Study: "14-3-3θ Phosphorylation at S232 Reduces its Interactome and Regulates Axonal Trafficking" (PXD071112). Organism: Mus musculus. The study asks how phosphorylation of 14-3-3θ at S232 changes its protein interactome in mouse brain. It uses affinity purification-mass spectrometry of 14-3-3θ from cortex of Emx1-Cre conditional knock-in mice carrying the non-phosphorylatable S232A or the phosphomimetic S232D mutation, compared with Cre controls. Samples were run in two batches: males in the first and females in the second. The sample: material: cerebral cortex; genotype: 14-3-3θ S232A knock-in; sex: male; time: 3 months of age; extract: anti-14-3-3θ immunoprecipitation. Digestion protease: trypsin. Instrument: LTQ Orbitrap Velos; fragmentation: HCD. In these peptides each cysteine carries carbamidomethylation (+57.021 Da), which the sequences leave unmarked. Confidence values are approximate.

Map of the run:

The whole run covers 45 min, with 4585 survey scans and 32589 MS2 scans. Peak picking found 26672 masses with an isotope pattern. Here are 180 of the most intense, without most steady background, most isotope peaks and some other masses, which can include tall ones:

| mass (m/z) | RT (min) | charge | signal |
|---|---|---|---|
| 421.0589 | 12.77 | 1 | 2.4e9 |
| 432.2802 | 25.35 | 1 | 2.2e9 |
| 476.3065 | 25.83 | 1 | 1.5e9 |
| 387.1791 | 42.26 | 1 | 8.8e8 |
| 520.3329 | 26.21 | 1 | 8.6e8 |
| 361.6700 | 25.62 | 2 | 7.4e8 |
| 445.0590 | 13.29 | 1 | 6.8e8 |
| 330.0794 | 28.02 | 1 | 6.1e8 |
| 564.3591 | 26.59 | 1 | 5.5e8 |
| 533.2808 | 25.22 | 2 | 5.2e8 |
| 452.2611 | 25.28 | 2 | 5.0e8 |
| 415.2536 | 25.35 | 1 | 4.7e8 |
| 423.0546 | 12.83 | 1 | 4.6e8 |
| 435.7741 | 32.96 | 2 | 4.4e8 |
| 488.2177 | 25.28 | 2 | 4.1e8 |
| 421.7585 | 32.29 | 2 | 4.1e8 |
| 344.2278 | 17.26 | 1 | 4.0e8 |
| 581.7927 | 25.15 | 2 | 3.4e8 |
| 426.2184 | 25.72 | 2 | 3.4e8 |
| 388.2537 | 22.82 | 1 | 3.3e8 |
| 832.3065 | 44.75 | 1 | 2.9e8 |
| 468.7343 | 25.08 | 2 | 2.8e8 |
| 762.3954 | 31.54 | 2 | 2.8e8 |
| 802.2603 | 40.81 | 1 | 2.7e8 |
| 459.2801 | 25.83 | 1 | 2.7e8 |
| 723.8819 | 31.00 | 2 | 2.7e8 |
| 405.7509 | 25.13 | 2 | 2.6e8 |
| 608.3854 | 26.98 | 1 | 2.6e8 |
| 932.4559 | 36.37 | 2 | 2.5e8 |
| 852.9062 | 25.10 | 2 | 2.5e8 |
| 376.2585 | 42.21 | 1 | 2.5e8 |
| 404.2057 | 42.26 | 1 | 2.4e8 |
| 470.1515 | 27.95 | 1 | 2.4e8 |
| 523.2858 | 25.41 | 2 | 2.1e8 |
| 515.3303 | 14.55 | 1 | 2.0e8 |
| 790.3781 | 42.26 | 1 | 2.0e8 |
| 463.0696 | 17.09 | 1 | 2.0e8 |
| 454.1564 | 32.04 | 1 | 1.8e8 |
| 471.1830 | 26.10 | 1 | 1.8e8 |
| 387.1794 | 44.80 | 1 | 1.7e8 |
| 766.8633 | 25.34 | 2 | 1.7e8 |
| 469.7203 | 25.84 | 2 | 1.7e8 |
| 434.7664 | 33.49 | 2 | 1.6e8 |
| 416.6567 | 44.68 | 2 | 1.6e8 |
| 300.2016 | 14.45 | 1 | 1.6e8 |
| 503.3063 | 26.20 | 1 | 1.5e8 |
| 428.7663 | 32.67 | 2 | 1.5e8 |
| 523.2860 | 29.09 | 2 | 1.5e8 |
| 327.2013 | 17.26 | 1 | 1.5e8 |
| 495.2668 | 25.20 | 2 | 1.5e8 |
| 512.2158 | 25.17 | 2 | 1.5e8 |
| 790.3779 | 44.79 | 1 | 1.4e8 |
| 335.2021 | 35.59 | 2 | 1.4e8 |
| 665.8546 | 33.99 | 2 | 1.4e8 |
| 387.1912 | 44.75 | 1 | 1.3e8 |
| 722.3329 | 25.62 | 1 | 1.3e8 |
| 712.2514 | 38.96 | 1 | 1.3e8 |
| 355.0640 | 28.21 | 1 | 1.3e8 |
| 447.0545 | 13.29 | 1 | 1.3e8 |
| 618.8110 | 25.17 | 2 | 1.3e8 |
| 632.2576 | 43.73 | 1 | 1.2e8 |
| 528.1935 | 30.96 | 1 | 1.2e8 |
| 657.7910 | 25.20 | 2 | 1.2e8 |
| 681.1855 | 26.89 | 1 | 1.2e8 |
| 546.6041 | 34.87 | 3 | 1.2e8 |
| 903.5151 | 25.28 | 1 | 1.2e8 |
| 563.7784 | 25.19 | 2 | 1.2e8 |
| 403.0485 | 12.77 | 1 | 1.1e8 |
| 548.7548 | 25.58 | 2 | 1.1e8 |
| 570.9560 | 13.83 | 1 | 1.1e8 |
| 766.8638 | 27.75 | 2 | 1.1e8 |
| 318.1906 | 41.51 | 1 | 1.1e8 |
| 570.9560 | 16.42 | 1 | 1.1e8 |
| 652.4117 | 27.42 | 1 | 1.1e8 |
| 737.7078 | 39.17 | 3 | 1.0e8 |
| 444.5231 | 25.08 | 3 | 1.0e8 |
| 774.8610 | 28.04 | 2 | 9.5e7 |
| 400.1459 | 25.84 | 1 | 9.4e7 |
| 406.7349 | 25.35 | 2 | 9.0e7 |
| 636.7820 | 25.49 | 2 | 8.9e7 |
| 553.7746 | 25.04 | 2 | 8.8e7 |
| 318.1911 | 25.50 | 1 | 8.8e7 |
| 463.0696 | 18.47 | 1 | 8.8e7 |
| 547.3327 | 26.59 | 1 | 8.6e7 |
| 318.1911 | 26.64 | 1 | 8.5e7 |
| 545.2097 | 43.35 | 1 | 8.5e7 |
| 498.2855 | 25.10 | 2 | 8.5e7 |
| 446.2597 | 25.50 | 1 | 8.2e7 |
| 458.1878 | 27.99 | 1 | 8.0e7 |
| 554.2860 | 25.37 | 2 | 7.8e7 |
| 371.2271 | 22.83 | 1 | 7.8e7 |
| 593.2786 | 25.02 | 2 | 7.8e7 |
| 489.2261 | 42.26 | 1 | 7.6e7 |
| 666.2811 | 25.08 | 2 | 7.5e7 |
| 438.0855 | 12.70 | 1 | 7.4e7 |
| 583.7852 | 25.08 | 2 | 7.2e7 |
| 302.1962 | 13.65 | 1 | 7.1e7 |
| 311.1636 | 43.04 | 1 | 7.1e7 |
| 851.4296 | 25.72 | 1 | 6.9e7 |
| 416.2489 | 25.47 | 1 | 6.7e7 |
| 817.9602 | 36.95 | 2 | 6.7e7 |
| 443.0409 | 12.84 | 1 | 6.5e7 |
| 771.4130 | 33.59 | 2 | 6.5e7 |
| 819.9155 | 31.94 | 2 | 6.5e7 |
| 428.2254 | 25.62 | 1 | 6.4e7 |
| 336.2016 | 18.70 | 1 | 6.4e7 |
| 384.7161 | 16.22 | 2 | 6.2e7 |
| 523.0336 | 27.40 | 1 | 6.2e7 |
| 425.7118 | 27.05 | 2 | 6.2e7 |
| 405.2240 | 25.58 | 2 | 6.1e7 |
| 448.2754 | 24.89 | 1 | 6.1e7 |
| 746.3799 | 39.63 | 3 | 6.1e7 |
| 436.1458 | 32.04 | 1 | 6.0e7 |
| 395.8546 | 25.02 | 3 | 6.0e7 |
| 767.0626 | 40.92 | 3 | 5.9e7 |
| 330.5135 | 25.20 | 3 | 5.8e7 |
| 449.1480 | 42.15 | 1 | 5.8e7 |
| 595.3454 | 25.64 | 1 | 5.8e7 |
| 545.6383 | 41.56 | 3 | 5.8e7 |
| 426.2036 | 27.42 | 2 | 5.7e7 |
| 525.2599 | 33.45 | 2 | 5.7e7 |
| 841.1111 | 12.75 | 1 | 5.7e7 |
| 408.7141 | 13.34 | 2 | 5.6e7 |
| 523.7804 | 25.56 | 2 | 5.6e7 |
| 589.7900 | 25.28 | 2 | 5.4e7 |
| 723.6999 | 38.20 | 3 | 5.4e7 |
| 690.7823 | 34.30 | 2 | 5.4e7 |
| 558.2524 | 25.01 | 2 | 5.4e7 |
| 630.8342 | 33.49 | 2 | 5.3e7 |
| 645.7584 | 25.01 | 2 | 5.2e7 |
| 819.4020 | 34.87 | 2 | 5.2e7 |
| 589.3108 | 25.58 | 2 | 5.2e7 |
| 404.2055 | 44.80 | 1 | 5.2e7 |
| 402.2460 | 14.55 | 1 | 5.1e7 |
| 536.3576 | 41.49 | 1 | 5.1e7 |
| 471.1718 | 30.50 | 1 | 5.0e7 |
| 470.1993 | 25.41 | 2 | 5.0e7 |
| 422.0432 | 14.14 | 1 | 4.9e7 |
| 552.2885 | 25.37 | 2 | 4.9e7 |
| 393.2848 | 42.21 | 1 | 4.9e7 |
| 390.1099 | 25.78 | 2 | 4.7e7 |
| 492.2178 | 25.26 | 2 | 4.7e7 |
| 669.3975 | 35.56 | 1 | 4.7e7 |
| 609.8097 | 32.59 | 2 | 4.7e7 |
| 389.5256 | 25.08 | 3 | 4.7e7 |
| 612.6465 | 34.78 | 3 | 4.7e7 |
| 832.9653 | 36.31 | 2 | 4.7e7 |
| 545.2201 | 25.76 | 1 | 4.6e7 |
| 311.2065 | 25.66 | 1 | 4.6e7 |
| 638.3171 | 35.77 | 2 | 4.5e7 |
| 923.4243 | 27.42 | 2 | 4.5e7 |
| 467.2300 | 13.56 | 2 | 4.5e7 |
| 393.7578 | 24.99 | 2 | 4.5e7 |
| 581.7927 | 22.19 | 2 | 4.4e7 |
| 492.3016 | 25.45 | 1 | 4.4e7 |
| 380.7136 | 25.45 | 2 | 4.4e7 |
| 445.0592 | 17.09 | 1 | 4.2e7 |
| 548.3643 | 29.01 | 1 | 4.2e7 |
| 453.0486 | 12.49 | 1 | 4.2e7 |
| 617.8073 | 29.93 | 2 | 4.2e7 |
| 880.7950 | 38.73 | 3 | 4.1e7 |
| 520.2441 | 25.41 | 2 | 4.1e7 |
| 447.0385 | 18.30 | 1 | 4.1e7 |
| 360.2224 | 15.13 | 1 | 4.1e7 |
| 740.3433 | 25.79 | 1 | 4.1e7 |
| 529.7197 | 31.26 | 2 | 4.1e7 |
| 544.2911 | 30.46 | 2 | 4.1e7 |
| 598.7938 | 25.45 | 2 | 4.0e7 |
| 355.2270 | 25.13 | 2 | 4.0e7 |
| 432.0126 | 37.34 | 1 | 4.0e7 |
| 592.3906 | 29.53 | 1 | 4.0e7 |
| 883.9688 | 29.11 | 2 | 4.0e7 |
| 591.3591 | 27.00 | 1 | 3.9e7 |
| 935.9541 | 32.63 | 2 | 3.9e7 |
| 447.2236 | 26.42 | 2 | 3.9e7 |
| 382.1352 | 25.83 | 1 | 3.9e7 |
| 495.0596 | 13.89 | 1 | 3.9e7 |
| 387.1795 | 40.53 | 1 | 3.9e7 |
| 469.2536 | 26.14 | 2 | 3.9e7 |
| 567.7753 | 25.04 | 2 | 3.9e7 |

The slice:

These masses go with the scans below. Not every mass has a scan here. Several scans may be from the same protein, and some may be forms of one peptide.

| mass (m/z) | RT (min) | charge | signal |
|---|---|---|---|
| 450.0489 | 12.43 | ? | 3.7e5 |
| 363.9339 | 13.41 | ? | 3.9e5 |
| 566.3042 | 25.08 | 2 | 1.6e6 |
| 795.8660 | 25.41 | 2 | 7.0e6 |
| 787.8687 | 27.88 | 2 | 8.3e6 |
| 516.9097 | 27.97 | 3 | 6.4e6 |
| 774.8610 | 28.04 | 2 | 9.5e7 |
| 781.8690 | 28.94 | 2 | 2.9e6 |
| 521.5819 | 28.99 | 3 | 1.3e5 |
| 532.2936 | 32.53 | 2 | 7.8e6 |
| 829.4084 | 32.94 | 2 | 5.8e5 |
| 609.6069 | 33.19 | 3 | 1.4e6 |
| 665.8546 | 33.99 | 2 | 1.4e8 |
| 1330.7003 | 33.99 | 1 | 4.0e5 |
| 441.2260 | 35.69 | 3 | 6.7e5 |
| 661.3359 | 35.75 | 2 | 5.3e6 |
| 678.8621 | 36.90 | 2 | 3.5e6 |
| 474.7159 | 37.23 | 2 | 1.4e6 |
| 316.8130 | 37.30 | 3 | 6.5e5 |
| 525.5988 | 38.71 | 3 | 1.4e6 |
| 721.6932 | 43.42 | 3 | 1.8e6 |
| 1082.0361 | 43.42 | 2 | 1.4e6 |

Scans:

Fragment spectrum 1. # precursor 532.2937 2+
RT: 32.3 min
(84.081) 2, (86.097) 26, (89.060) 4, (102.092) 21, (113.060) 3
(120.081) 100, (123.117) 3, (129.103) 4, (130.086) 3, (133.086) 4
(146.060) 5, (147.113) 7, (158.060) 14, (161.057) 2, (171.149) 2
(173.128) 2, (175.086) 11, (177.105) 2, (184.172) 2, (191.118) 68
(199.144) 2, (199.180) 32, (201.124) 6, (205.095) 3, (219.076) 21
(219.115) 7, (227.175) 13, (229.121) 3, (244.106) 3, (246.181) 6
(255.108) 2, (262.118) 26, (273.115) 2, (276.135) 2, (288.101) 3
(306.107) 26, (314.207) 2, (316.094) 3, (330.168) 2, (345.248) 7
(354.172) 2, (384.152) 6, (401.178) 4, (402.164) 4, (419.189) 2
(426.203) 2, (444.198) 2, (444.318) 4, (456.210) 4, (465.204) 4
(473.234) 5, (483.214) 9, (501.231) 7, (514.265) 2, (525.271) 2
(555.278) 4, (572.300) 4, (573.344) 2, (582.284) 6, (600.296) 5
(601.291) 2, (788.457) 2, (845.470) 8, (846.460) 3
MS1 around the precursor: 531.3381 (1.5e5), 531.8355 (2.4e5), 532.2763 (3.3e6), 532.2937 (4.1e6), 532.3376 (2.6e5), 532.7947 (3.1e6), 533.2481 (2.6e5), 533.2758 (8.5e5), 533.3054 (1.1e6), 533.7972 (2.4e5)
Peaks accounted for: y1+ = 147.113; y2+ = 246.181; y3+ = 345.248; y4+ = 444.318; y8+ = 788.457; y9+ = 845.470; b2+ = 219.115; b3+ = 276.135; y1-H2O+ = 129.103; y1-NH3+ = 130.086; a2+ = 191.118; int(FGG) = 262.118; int(TEV) = 330.168; K-NH3 immonium = 84.081; F immonium = 120.081
Candidate: AFGGGTEVVVK, 0.99

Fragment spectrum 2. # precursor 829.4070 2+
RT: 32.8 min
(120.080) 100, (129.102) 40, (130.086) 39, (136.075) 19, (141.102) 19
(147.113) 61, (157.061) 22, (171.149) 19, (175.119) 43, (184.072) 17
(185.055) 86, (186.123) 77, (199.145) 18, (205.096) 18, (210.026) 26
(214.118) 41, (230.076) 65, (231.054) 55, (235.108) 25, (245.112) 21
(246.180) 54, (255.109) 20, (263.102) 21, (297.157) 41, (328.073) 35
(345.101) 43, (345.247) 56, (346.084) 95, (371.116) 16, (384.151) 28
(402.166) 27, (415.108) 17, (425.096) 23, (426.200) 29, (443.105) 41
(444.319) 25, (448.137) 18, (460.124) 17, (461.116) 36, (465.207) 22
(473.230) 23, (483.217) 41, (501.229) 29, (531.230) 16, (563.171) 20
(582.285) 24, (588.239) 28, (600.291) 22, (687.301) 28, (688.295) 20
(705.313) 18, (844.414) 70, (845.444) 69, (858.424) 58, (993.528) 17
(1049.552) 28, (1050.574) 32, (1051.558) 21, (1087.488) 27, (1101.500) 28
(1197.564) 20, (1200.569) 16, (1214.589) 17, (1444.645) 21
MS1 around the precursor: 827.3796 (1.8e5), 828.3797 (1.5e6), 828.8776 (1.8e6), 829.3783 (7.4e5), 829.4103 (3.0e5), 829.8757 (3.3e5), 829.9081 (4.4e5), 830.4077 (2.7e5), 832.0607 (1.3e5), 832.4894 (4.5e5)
Peaks accounted for: y1+ = 175.119; y7+ = 844.414; y9+ = 1101.500; y10+ = 1214.589; b2+ = 214.118; y10-NH3+ = 1197.564; b3-H2O+ = 297.157; b4-H2O+ = 426.200; a2+ = 186.123
Candidate: NVTELNE[+14.0157]PLSNEER, 0.20 / NVTELNEPLSNEE[+14.0157]R, 0.10 / NVTELNEPLSNE[+14.0157]ER, 0.10
Same sequence; the site is what is uncertain.

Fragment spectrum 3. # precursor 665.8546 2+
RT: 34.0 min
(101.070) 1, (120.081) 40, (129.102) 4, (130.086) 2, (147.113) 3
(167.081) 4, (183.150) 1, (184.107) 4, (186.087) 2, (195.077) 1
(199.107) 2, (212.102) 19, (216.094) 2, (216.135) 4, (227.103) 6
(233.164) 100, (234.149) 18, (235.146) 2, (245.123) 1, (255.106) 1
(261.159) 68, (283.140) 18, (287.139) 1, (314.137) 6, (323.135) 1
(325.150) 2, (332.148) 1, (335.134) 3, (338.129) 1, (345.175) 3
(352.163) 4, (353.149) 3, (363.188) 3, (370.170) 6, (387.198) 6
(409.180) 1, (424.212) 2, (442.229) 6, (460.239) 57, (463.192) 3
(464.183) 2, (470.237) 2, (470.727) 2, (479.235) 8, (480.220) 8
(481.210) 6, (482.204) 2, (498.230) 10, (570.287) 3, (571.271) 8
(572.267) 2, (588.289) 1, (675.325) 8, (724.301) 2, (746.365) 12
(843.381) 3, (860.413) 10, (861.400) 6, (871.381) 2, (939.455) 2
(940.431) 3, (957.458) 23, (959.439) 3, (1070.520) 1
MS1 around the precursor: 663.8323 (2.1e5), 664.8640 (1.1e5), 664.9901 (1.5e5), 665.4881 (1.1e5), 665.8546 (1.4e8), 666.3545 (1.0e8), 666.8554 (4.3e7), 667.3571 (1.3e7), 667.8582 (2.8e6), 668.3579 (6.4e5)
Peaks accounted for: y1+ = 147.113; y2+ = 234.149; y3+ = 363.188; y4+ = 460.239; y5+ = 588.289; y6+ = 675.325; y7+ = 746.365; y8+ = 860.413; y9+ = 957.458; y9++ = 479.235; b2+ = 261.159; y1-H2O+ = 129.102; y1-NH3+ = 130.086; y2-H2O+ = 216.135; y3-H2O+ = 345.175; y4-H2O+ = 442.229; y5-H2O+ = 570.287; y5-NH3+ = 571.271; y8-NH3+ = 843.381; y9-H2O+ = 939.455; y9-NH3+ = 940.431; y9-H2O++ = 470.237; y9-NH3++ = 470.727; a2+ = 233.164; int(PN-CO) = 184.107; int(NA) = 186.087; int(PE-CO) = 199.107; int(PN) = 212.102; int(PE) = 227.103; int(PNA) = 283.140; int(PES) = 314.137; int(PNAS) = 370.170; int(PNASQ) = 498.230; Q immonium = 101.070; F immonium = 120.081
Candidate: FLIPNASQPESK, 0.99

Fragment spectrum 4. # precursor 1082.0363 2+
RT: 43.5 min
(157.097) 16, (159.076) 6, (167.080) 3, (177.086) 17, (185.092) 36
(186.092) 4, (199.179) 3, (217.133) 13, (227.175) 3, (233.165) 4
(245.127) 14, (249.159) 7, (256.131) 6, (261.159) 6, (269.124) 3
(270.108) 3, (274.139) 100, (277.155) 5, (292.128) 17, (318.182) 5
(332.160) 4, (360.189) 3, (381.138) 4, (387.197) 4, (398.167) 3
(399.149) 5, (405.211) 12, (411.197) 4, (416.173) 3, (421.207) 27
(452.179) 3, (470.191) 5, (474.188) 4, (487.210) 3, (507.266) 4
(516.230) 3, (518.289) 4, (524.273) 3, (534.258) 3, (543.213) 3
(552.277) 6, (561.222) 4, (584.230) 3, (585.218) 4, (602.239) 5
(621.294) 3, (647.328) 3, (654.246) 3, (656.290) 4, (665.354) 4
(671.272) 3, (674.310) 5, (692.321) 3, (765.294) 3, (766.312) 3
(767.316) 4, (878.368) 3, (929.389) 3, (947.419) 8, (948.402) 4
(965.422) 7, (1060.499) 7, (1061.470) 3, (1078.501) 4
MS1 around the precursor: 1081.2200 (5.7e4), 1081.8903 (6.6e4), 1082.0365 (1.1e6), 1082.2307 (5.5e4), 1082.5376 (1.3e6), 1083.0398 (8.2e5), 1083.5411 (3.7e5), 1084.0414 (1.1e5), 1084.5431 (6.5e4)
Peaks accounted for: y2+ = 177.086; y3+ = 274.139; y4+ = 421.207; b2+ = 277.155; b3+ = 405.211; b6+ = 692.321; b9+ = 965.422; b10+ = 1078.501; y2-H2O+ = 159.076; y3-H2O+ = 256.131; b3-H2O+ = 387.197; b6-H2O+ = 674.310; b9-H2O+ = 947.419; b9-NH3+ = 948.402; b10-H2O+ = 1060.499; b10-NH3+ = 1061.470; a2+ = 249.159; int(PS-CO) = 157.097; int(PS-H2O) = 167.080; int(PS) = 185.092; int(LI-CO) = 199.179; int(FP-CO) = 217.133; int(LI) = 227.175; int(IF-CO) = 233.165; int(FP) = 245.127; int(IF) = 261.159; int(YQ) = 292.128; int(GFL) = 318.182; int(FPS) = 332.160; int(QGTE) = 416.173
Candidate: IYQGTEADSIFSGFLIFPSA, 0.90

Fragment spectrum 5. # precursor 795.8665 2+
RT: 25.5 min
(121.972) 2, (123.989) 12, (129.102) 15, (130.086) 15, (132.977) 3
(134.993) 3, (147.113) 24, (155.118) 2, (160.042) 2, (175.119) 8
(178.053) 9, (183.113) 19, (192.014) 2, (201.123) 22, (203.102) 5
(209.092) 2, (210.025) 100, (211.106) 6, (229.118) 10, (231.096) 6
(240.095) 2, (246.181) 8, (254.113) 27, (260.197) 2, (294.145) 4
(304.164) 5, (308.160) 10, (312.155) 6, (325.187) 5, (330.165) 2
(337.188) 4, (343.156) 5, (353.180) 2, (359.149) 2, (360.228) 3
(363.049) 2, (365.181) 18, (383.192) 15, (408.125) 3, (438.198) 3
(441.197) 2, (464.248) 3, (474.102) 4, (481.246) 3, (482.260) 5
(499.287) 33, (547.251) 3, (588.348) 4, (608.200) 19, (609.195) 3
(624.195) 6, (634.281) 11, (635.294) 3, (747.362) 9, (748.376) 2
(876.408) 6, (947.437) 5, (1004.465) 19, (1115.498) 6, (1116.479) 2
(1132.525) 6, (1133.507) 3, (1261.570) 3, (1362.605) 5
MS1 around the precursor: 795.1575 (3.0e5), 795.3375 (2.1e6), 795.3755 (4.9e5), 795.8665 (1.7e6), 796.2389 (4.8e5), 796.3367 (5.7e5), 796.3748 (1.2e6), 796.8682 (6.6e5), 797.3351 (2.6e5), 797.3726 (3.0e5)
Peaks accounted for: y1+ = 175.119; y2+ = 304.164; y4+ = 547.251; y5+ = 634.281; y6+ = 747.362; y7+ = 876.408; y8+ = 947.437; y9+ = 1004.465; y10+ = 1132.525; y11+ = 1261.570; y12+ = 1362.605; b2+ = 229.118; b3+ = 330.165; y10-NH3+ = 1115.498; b2-H2O+ = 211.106; b3-H2O+ = 312.155; b4-H2O+ = 441.197; a2+ = 201.123
Candidate: [+42.0106]-SVTEQGAELSNEER, 0.85

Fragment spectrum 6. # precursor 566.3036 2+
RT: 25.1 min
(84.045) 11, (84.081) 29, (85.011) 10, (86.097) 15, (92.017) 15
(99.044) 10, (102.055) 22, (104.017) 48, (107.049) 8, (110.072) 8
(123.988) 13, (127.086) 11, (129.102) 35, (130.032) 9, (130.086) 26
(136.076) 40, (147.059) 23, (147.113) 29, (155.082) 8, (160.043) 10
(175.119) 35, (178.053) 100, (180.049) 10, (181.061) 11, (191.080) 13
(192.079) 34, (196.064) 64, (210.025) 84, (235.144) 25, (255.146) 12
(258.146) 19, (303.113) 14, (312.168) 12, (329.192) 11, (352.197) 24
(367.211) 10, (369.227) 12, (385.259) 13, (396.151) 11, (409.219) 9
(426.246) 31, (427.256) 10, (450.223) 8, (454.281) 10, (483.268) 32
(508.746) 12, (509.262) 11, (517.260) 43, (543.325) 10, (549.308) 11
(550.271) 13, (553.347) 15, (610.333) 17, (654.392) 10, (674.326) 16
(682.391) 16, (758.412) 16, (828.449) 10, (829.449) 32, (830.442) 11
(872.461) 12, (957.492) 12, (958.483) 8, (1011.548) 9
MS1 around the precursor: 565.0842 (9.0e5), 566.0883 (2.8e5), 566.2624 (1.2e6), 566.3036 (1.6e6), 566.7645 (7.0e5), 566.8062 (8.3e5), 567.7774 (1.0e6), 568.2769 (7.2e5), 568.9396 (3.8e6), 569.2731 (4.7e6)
Peaks accounted for: nothing assigned
Candidate: unassigned

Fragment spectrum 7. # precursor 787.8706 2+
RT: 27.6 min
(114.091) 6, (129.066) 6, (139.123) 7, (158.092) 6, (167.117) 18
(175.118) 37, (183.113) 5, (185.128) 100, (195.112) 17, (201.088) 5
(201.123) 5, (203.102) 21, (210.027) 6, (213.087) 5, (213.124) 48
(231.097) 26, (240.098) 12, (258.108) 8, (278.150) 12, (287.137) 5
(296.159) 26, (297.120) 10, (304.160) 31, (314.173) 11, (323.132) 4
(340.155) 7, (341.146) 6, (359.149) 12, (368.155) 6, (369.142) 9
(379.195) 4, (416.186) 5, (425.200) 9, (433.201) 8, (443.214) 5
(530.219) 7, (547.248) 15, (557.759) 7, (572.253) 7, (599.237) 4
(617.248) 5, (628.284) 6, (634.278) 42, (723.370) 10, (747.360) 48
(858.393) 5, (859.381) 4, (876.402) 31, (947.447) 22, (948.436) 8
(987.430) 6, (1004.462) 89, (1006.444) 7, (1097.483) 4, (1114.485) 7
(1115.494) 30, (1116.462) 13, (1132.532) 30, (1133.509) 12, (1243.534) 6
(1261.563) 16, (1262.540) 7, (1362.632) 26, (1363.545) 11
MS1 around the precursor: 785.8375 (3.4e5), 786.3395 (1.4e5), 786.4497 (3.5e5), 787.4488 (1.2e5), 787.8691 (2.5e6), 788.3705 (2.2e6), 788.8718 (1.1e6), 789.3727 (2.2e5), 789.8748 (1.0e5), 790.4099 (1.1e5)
Peaks accounted for: y1+ = 175.118; y2+ = 304.160; y3+ = 433.201; y4+ = 547.248; y5+ = 634.278; y6+ = 747.360; y7+ = 876.402; y8+ = 947.447; y9+ = 1004.462; y10+ = 1132.532; y11+ = 1261.563; y12+ = 1362.632; b2+ = 213.124; b3+ = 314.173; b4+ = 443.214; b6+ = 628.284; y1-NH3+ = 158.092; y2-NH3+ = 287.137; y4-NH3+ = 530.219; y5-NH3+ = 617.248; y7-H2O+ = 858.393; y7-NH3+ = 859.381; y9-NH3+ = 987.430; y10-NH3+ = 1115.494; y10-H2O++ = 557.759; y11-H2O+ = 1243.534; b2-H2O+ = 195.112; b3-H2O+ = 296.159; b4-H2O+ = 425.200; a2+ = 185.128; int(GA) = 129.066; int(VT-H2O) = 183.113; int(AE) = 201.088; int(VT) = 201.123; int(TE-CO) = 203.102; int(TE-H2O) = 213.087; int(TE) = 231.097; int(EQ-H2O) = 240.098; int(EQ) = 258.108
Candidate: [+42.0106]-AVTEQGAELSNEER, 0.85

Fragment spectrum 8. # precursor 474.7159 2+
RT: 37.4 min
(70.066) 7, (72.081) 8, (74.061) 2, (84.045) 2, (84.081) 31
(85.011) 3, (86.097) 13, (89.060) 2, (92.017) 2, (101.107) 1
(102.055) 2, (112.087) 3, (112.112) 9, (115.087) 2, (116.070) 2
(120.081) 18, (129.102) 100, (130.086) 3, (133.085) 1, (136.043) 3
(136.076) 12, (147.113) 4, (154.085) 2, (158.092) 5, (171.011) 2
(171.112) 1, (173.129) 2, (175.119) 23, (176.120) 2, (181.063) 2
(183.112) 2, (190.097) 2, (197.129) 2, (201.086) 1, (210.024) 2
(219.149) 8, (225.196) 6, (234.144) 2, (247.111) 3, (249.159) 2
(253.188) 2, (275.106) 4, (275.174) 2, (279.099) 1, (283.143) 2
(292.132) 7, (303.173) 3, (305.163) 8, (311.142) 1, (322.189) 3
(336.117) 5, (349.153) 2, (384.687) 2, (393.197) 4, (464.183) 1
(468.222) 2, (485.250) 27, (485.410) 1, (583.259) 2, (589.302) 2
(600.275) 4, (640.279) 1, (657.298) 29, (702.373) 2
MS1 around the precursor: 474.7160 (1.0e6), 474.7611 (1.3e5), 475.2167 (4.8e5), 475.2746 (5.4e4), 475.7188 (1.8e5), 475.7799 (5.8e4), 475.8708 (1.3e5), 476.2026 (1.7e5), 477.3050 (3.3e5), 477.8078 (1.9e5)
Peaks accounted for: y1+ = 175.119; y2+ = 322.189; y3+ = 485.250; y4+ = 600.275; y5+ = 657.298; y6++ = 393.197; b2+ = 292.132; b3+ = 349.153; b4+ = 464.183; y1-NH3+ = 158.092; y2-NH3+ = 305.163; y3-NH3+ = 468.222; y6-NH3++ = 384.687; b2-NH3+ = 275.106; a1+ = 136.043; int(GDY) = 336.117; K-NH3 immonium = 84.081; K immonium = 101.107; R-NH3 immonium = 112.087; F immonium = 120.081; Y immonium = 136.076; y1+ 13C = 176.120
Candidate: M[+31.9898]KGDYFR, 0.90

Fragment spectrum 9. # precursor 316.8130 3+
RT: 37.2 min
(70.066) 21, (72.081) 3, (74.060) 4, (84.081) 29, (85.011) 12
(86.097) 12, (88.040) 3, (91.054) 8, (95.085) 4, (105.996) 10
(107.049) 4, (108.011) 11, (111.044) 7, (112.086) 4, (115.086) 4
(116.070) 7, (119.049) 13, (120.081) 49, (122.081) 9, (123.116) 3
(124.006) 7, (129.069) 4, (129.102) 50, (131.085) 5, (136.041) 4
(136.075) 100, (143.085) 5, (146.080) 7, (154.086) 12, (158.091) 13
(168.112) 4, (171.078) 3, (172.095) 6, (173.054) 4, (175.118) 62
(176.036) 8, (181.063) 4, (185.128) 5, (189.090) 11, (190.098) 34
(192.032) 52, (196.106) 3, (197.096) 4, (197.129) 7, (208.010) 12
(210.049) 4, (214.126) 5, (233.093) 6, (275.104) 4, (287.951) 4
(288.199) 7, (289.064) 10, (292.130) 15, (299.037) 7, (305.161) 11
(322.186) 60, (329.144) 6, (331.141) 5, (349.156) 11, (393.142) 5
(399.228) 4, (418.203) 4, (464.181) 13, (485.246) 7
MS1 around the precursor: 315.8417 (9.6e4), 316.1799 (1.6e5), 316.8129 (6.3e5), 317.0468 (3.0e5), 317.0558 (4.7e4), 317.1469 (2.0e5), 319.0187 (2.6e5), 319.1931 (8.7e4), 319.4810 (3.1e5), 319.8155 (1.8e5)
Same neutral mass as scan 8, at another charge and at about the same time. The peaks in common include scan 8's b2+, b3+, b4+, y1+, y2+ and y3+.
Peaks accounted for: y1+ = 175.118; y2+ = 322.186; y3+ = 485.246; b2+ = 292.130; b3+ = 349.156; b4+ = 464.181; y1-NH3+ = 158.091; y2-NH3+ = 305.161; b2-NH3+ = 275.104; b3-H2O+ = 331.141; a1+ = 136.041; int(GD) = 173.054; K-NH3 immonium = 84.081; D immonium = 88.040; R-NH3 immonium = 112.086; F immonium = 120.081; Y immonium = 136.075
Candidate: M[+31.9898]KGDYFR, 0.90

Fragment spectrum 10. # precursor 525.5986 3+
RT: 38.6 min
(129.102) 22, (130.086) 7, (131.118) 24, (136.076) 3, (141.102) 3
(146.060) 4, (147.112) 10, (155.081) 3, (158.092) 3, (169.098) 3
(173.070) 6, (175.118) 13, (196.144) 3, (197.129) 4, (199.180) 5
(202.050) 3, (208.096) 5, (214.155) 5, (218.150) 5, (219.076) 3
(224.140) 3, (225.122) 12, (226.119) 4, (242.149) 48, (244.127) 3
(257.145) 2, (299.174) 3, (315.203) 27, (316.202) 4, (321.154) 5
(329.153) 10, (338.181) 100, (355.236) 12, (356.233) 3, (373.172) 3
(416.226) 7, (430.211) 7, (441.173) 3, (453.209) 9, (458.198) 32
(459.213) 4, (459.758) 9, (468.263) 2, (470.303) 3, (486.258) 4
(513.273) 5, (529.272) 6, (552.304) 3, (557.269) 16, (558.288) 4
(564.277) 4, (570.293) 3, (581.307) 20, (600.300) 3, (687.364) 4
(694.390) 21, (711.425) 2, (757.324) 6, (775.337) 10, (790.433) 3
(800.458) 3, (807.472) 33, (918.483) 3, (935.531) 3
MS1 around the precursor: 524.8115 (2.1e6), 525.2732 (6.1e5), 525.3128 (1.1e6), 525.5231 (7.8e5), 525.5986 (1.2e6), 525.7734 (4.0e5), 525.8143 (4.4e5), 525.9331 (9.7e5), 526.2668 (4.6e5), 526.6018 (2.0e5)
Peaks accounted for: y1+ = 147.112; y2+ = 218.150; y3+ = 315.203; y6+ = 687.364; y7+ = 800.458; b3+ = 329.153; b4+ = 458.198; b5+ = 557.269; b6+ = 775.337; y1-H2O+ = 129.102; y1-NH3+ = 130.086; b4-NH3+ = 441.173; b6-H2O+ = 757.324; b9-H2O++ = 564.277; a5+ = 529.272; int(EKD) = 373.172; int(IEKD) = 486.258
Candidate: RGDEVW[+31.9898]IEKDPAK, 0.90

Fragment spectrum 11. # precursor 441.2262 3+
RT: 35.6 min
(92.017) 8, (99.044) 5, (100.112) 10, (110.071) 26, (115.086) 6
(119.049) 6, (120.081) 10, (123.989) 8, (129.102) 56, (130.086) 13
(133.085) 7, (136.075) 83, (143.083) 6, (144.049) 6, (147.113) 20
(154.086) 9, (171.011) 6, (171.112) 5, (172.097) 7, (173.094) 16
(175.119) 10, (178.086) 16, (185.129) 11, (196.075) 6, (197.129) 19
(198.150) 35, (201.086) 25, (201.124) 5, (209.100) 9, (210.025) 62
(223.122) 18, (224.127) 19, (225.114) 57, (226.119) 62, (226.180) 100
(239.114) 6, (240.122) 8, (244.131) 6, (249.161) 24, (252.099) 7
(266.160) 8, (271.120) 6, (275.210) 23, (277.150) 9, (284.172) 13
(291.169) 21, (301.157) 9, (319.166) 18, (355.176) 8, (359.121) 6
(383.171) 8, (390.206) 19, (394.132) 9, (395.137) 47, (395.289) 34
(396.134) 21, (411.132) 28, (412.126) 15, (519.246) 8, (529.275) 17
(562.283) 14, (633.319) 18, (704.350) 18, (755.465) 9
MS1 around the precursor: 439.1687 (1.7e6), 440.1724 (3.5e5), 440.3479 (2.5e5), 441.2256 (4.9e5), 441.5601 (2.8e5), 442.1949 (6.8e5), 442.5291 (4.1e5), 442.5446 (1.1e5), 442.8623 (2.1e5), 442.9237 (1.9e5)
Peaks accounted for: y1+ = 147.113; y2+ = 275.210; y5+ = 562.283; y6+ = 633.319; y7+ = 704.350; b2+ = 319.166; b3+ = 390.206; b4+ = 519.246; y1-H2O+ = 129.102; y1-NH3+ = 130.086; y4-H2O++ = 244.131; b2-H2O+ = 301.157; a1+ = 178.086; a2+ = 291.169; int(AGDD) = 359.121; Y immonium = 136.075
Candidate: [+42.0106]-YLAEVAAGDDKK, 0.85

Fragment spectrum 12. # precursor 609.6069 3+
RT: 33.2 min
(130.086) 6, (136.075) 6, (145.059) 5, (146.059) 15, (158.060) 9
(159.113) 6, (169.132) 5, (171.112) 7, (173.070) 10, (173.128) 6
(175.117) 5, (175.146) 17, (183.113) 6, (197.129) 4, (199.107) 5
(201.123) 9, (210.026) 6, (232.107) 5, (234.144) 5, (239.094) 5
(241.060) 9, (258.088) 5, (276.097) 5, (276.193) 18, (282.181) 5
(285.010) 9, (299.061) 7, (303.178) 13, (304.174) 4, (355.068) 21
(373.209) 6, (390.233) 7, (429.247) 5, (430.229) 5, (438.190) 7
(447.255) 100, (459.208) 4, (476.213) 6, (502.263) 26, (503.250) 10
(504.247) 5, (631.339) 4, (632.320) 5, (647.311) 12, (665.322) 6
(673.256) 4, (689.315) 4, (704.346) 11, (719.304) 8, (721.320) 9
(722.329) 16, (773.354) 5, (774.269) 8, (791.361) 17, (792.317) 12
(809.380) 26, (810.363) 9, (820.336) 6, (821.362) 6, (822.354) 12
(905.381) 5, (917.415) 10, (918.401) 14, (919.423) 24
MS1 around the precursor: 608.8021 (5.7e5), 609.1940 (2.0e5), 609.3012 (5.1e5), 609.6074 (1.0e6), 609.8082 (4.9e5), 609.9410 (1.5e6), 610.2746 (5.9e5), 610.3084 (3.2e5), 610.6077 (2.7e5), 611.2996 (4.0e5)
Peaks accounted for: y3+ = 373.209; y5+ = 665.322; b2+ = 201.123; b8+ = 821.362; b9+ = 918.401; y1-NH3+ = 130.086; y5-H2O+ = 647.311; b2-H2O+ = 183.113; a2+ = 173.128; Y immonium = 136.075
Candidate: VTETSSSEPM[+15.9949]PEYEPK, 0.20 / PYKCSHCNKDFSQR, 0.10
Another sequence also explains some of the peaks.

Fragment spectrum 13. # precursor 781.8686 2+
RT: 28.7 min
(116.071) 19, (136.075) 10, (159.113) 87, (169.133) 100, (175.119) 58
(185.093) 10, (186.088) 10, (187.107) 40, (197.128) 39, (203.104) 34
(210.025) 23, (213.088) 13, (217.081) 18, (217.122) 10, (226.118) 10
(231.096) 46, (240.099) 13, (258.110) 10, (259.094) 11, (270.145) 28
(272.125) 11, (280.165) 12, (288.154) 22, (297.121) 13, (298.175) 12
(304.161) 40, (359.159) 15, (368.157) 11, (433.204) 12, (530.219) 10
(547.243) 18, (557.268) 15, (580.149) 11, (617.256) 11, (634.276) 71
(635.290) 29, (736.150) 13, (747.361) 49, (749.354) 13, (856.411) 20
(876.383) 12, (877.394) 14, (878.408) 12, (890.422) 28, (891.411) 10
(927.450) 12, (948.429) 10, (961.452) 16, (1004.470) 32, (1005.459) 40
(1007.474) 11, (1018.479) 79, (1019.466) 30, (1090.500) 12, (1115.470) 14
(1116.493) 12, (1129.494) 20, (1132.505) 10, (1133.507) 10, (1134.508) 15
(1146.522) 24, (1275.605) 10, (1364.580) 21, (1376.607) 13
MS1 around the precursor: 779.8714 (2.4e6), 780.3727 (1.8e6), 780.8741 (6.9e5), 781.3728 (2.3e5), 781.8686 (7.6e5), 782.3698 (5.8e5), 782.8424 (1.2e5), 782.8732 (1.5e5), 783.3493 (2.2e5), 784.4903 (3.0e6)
Against scan 5, this peptide measures about 28.00 Da lighter. The peaks in common include scan 5's y1+, y2+, y4+, y5+ and y6+.
Peaks accounted for: y1+ = 175.119; y2+ = 304.161; y3+ = 433.204; y4+ = 547.243; y5+ = 634.276; y6+ = 747.361; y7+ = 890.422; y8+ = 961.452; y9+ = 1018.479; y10+ = 1146.522; y11+ = 1275.605; y12+ = 1376.607; b2+ = 187.107; b3+ = 288.154; y4-NH3+ = 530.219; y5-NH3+ = 617.256; y10-NH3+ = 1129.494; b3-H2O+ = 270.145; a2+ = 159.113; int(QG) = 186.088; int(TE-CO) = 203.104; int(TE-H2O) = 213.088; int(TE) = 231.096; int(EQ-H2O) = 240.099; int(EQ) = 258.110; int(GAE[+14.0157]) = 272.125
Candidate: SVTEQGAE[+14.0157]LSNEER, 0.90

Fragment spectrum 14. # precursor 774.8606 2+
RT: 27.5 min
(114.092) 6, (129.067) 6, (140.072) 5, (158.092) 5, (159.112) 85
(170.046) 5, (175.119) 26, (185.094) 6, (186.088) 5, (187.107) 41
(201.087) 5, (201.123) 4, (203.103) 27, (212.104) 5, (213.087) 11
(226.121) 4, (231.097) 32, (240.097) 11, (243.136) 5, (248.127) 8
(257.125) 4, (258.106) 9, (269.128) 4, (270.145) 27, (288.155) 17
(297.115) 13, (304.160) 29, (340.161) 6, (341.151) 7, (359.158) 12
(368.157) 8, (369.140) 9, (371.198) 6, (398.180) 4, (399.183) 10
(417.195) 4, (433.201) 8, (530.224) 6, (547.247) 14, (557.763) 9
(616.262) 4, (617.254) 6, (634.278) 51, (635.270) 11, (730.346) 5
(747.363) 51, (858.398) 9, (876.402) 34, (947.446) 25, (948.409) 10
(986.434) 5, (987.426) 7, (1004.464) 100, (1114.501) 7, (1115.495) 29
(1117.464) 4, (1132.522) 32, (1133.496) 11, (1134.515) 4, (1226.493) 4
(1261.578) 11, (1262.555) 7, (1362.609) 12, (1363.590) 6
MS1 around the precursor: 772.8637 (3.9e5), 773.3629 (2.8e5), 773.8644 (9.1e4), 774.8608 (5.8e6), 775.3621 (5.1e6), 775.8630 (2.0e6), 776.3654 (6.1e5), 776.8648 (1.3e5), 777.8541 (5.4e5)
Relative to scan 13, the neutral mass is about 14.02 Da lighter. Recurring here: that scan's b2+, b3+, y1+, y2+, y3+, y4+, y5+ and y6+. Shifted by that mass: that scan's y7+ to 876.402, y8+ to 947.446, y9+ to 1004.464, y10+ to 1132.522, y12+ to 1362.609.
Peaks accounted for: y1+ = 175.119; y2+ = 304.160; y3+ = 433.201; y4+ = 547.247; y5+ = 634.278; y6+ = 747.363; y7+ = 876.402; y8+ = 947.446; y9+ = 1004.464; y10+ = 1132.522; y12+ = 1362.609; b2+ = 187.107; b3+ = 288.155; b4+ = 417.195; y1-NH3+ = 158.092; y4-NH3+ = 530.224; y5-H2O+ = 616.262; y5-NH3+ = 617.254; y7-H2O+ = 858.398; y9-NH3+ = 987.426; y10-H2O+ = 1114.501; y10-NH3+ = 1115.495; y10-H2O++ = 557.763; b3-H2O+ = 270.145; b4-H2O+ = 399.183; a2+ = 159.112; int(QG) = 186.088; int(AE) = 201.087; int(VT) = 201.123; int(TE-CO) = 203.103; int(TE-H2O) = 213.087; int(TE) = 231.097; int(EQ-H2O) = 240.097; int(QGA) = 257.125; int(EQ) = 258.106; int(TEQ) = 359.158
Candidate: SVTEQGAELSNEER, 0.99

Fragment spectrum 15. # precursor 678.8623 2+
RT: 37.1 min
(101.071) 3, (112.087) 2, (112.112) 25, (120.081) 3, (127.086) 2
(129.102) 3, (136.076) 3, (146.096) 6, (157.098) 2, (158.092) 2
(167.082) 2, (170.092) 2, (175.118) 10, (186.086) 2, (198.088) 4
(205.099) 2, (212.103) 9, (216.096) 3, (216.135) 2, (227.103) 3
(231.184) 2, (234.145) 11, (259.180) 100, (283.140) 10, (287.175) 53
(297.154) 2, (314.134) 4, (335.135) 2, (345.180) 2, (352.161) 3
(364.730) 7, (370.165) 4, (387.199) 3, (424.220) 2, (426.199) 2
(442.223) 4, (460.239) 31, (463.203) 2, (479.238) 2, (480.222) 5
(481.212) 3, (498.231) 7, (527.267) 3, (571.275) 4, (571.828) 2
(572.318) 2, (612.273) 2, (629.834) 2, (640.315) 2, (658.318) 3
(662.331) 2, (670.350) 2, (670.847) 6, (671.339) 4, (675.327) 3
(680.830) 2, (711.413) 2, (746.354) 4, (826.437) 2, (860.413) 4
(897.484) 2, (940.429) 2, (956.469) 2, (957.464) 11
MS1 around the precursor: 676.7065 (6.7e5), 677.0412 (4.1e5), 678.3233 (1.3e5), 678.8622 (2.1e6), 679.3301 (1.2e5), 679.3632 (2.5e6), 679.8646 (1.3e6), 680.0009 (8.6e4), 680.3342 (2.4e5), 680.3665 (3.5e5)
Relative to scan 3, the neutral mass is about 26.02 Da heavier. Recurring here: that scan's y2+, y4+, y6+, y8+, y9+ and y9++. Shifted by that mass: that scan's b2+ to 287.175.
Peaks accounted for: y2+ = 234.145; y4+ = 460.239; y6+ = 675.327; y8+ = 860.413; y9+ = 957.464; y9++ = 479.238; b2+ = 287.175; b8+ = 897.484; y1-H2O+ = 129.102; y2-H2O+ = 216.135; y3-H2O+ = 345.180; y4-H2O+ = 442.223; y5-NH3+ = 571.275; y9-NH3+ = 940.429; y10-NH3++ = 527.267; a1+ = 146.096; a2+ = 259.180; p-NH3++ = 670.350; int(NA-CO) = 158.092; int(NA) = 186.086; int(SQ-H2O) = 198.088; int(PN) = 212.103; int(SQ) = 216.096; int(PE) = 227.103; int(PNA) = 283.140; int(PES) = 314.134; int(PNASQ) = 498.231; Q immonium = 101.071; F immonium = 120.081
Candidate: [+26.0157]-FLIPNASQPESK, 0.85

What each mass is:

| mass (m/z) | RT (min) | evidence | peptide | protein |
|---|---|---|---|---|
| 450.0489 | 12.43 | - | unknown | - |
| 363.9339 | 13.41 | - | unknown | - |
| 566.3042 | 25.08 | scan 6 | unknown | - |
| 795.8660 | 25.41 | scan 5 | [+42.0106]-SVTEQGAELSNEER | Ywhaz |
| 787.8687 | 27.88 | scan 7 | [+42.0106]-AVTEQGAELSNEER | Ywhaq |
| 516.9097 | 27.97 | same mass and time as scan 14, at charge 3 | SVTEQGAELSNEER | Ywhaz |
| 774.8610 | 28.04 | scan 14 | SVTEQGAELSNEER | Ywhaz |
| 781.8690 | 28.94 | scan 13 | SVTEQGAE[+14.0157]LSNEER | Ywhaz |
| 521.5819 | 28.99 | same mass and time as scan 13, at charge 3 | SVTEQGAE[+14.0157]LSNEER | Ywhaz |
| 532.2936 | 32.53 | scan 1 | AFGGGTEVVVK | - |
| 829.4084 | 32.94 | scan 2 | NVTELNE[+14.0157]PLSNEER (only a guess) | Ywhag, if the peptide is right |
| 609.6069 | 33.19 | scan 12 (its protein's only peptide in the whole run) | VTETSSSEPM[+15.9949]PEYEPK (only a guess) | Jmjd1c, if the peptide is right (rests on one peptide) |
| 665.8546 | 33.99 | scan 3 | FLIPNASQPESK | Ywhaz |
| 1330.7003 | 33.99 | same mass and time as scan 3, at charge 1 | FLIPNASQPESK | Ywhaz |
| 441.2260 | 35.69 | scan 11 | [+42.0106]-YLAEVAAGDDKK | Ywhaz |
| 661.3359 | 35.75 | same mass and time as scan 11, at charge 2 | [+42.0106]-YLAEVAAGDDKK | Ywhaz |
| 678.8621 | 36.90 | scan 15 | [+26.0157]-FLIPNASQPESK | Ywhaz |
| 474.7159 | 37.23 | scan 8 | M[+31.9898]KGDYFR | Ywhaq (or a close relative) |
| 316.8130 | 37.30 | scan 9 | M[+31.9898]KGDYFR | Ywhaq (or a close relative) |
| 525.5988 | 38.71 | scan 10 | RGDEVW[+31.9898]IEKDPAK | C1qa |
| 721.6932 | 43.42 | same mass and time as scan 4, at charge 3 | IYQGTEADSIFSGFLIFPSA | C1qa |
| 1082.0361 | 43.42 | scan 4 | IYQGTEADSIFSGFLIFPSA | C1qa |

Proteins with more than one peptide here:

- Scans 3, 5, 11, 13, 14 and 15: 3 peptides of 14-3-3 protein zeta/delta (Ywhaz, P63101). These scans cover residues 28-41, 104-115 and 128-139 of its 245 residues.
- Scans 4 and 10: 2 peptides of Complement C1q subcomponent subunit A (C1qa, P98086). These scans cover residues 211-223 and 226-245 of its 245 residues.
- Scans 7, 8 and 9: 2 peptides of 14-3-3 protein theta (Ywhaq, P68254). These scans cover residues 28-41 and 121-127 of its 245 residues. 1 of the peptides could also come from a close relative.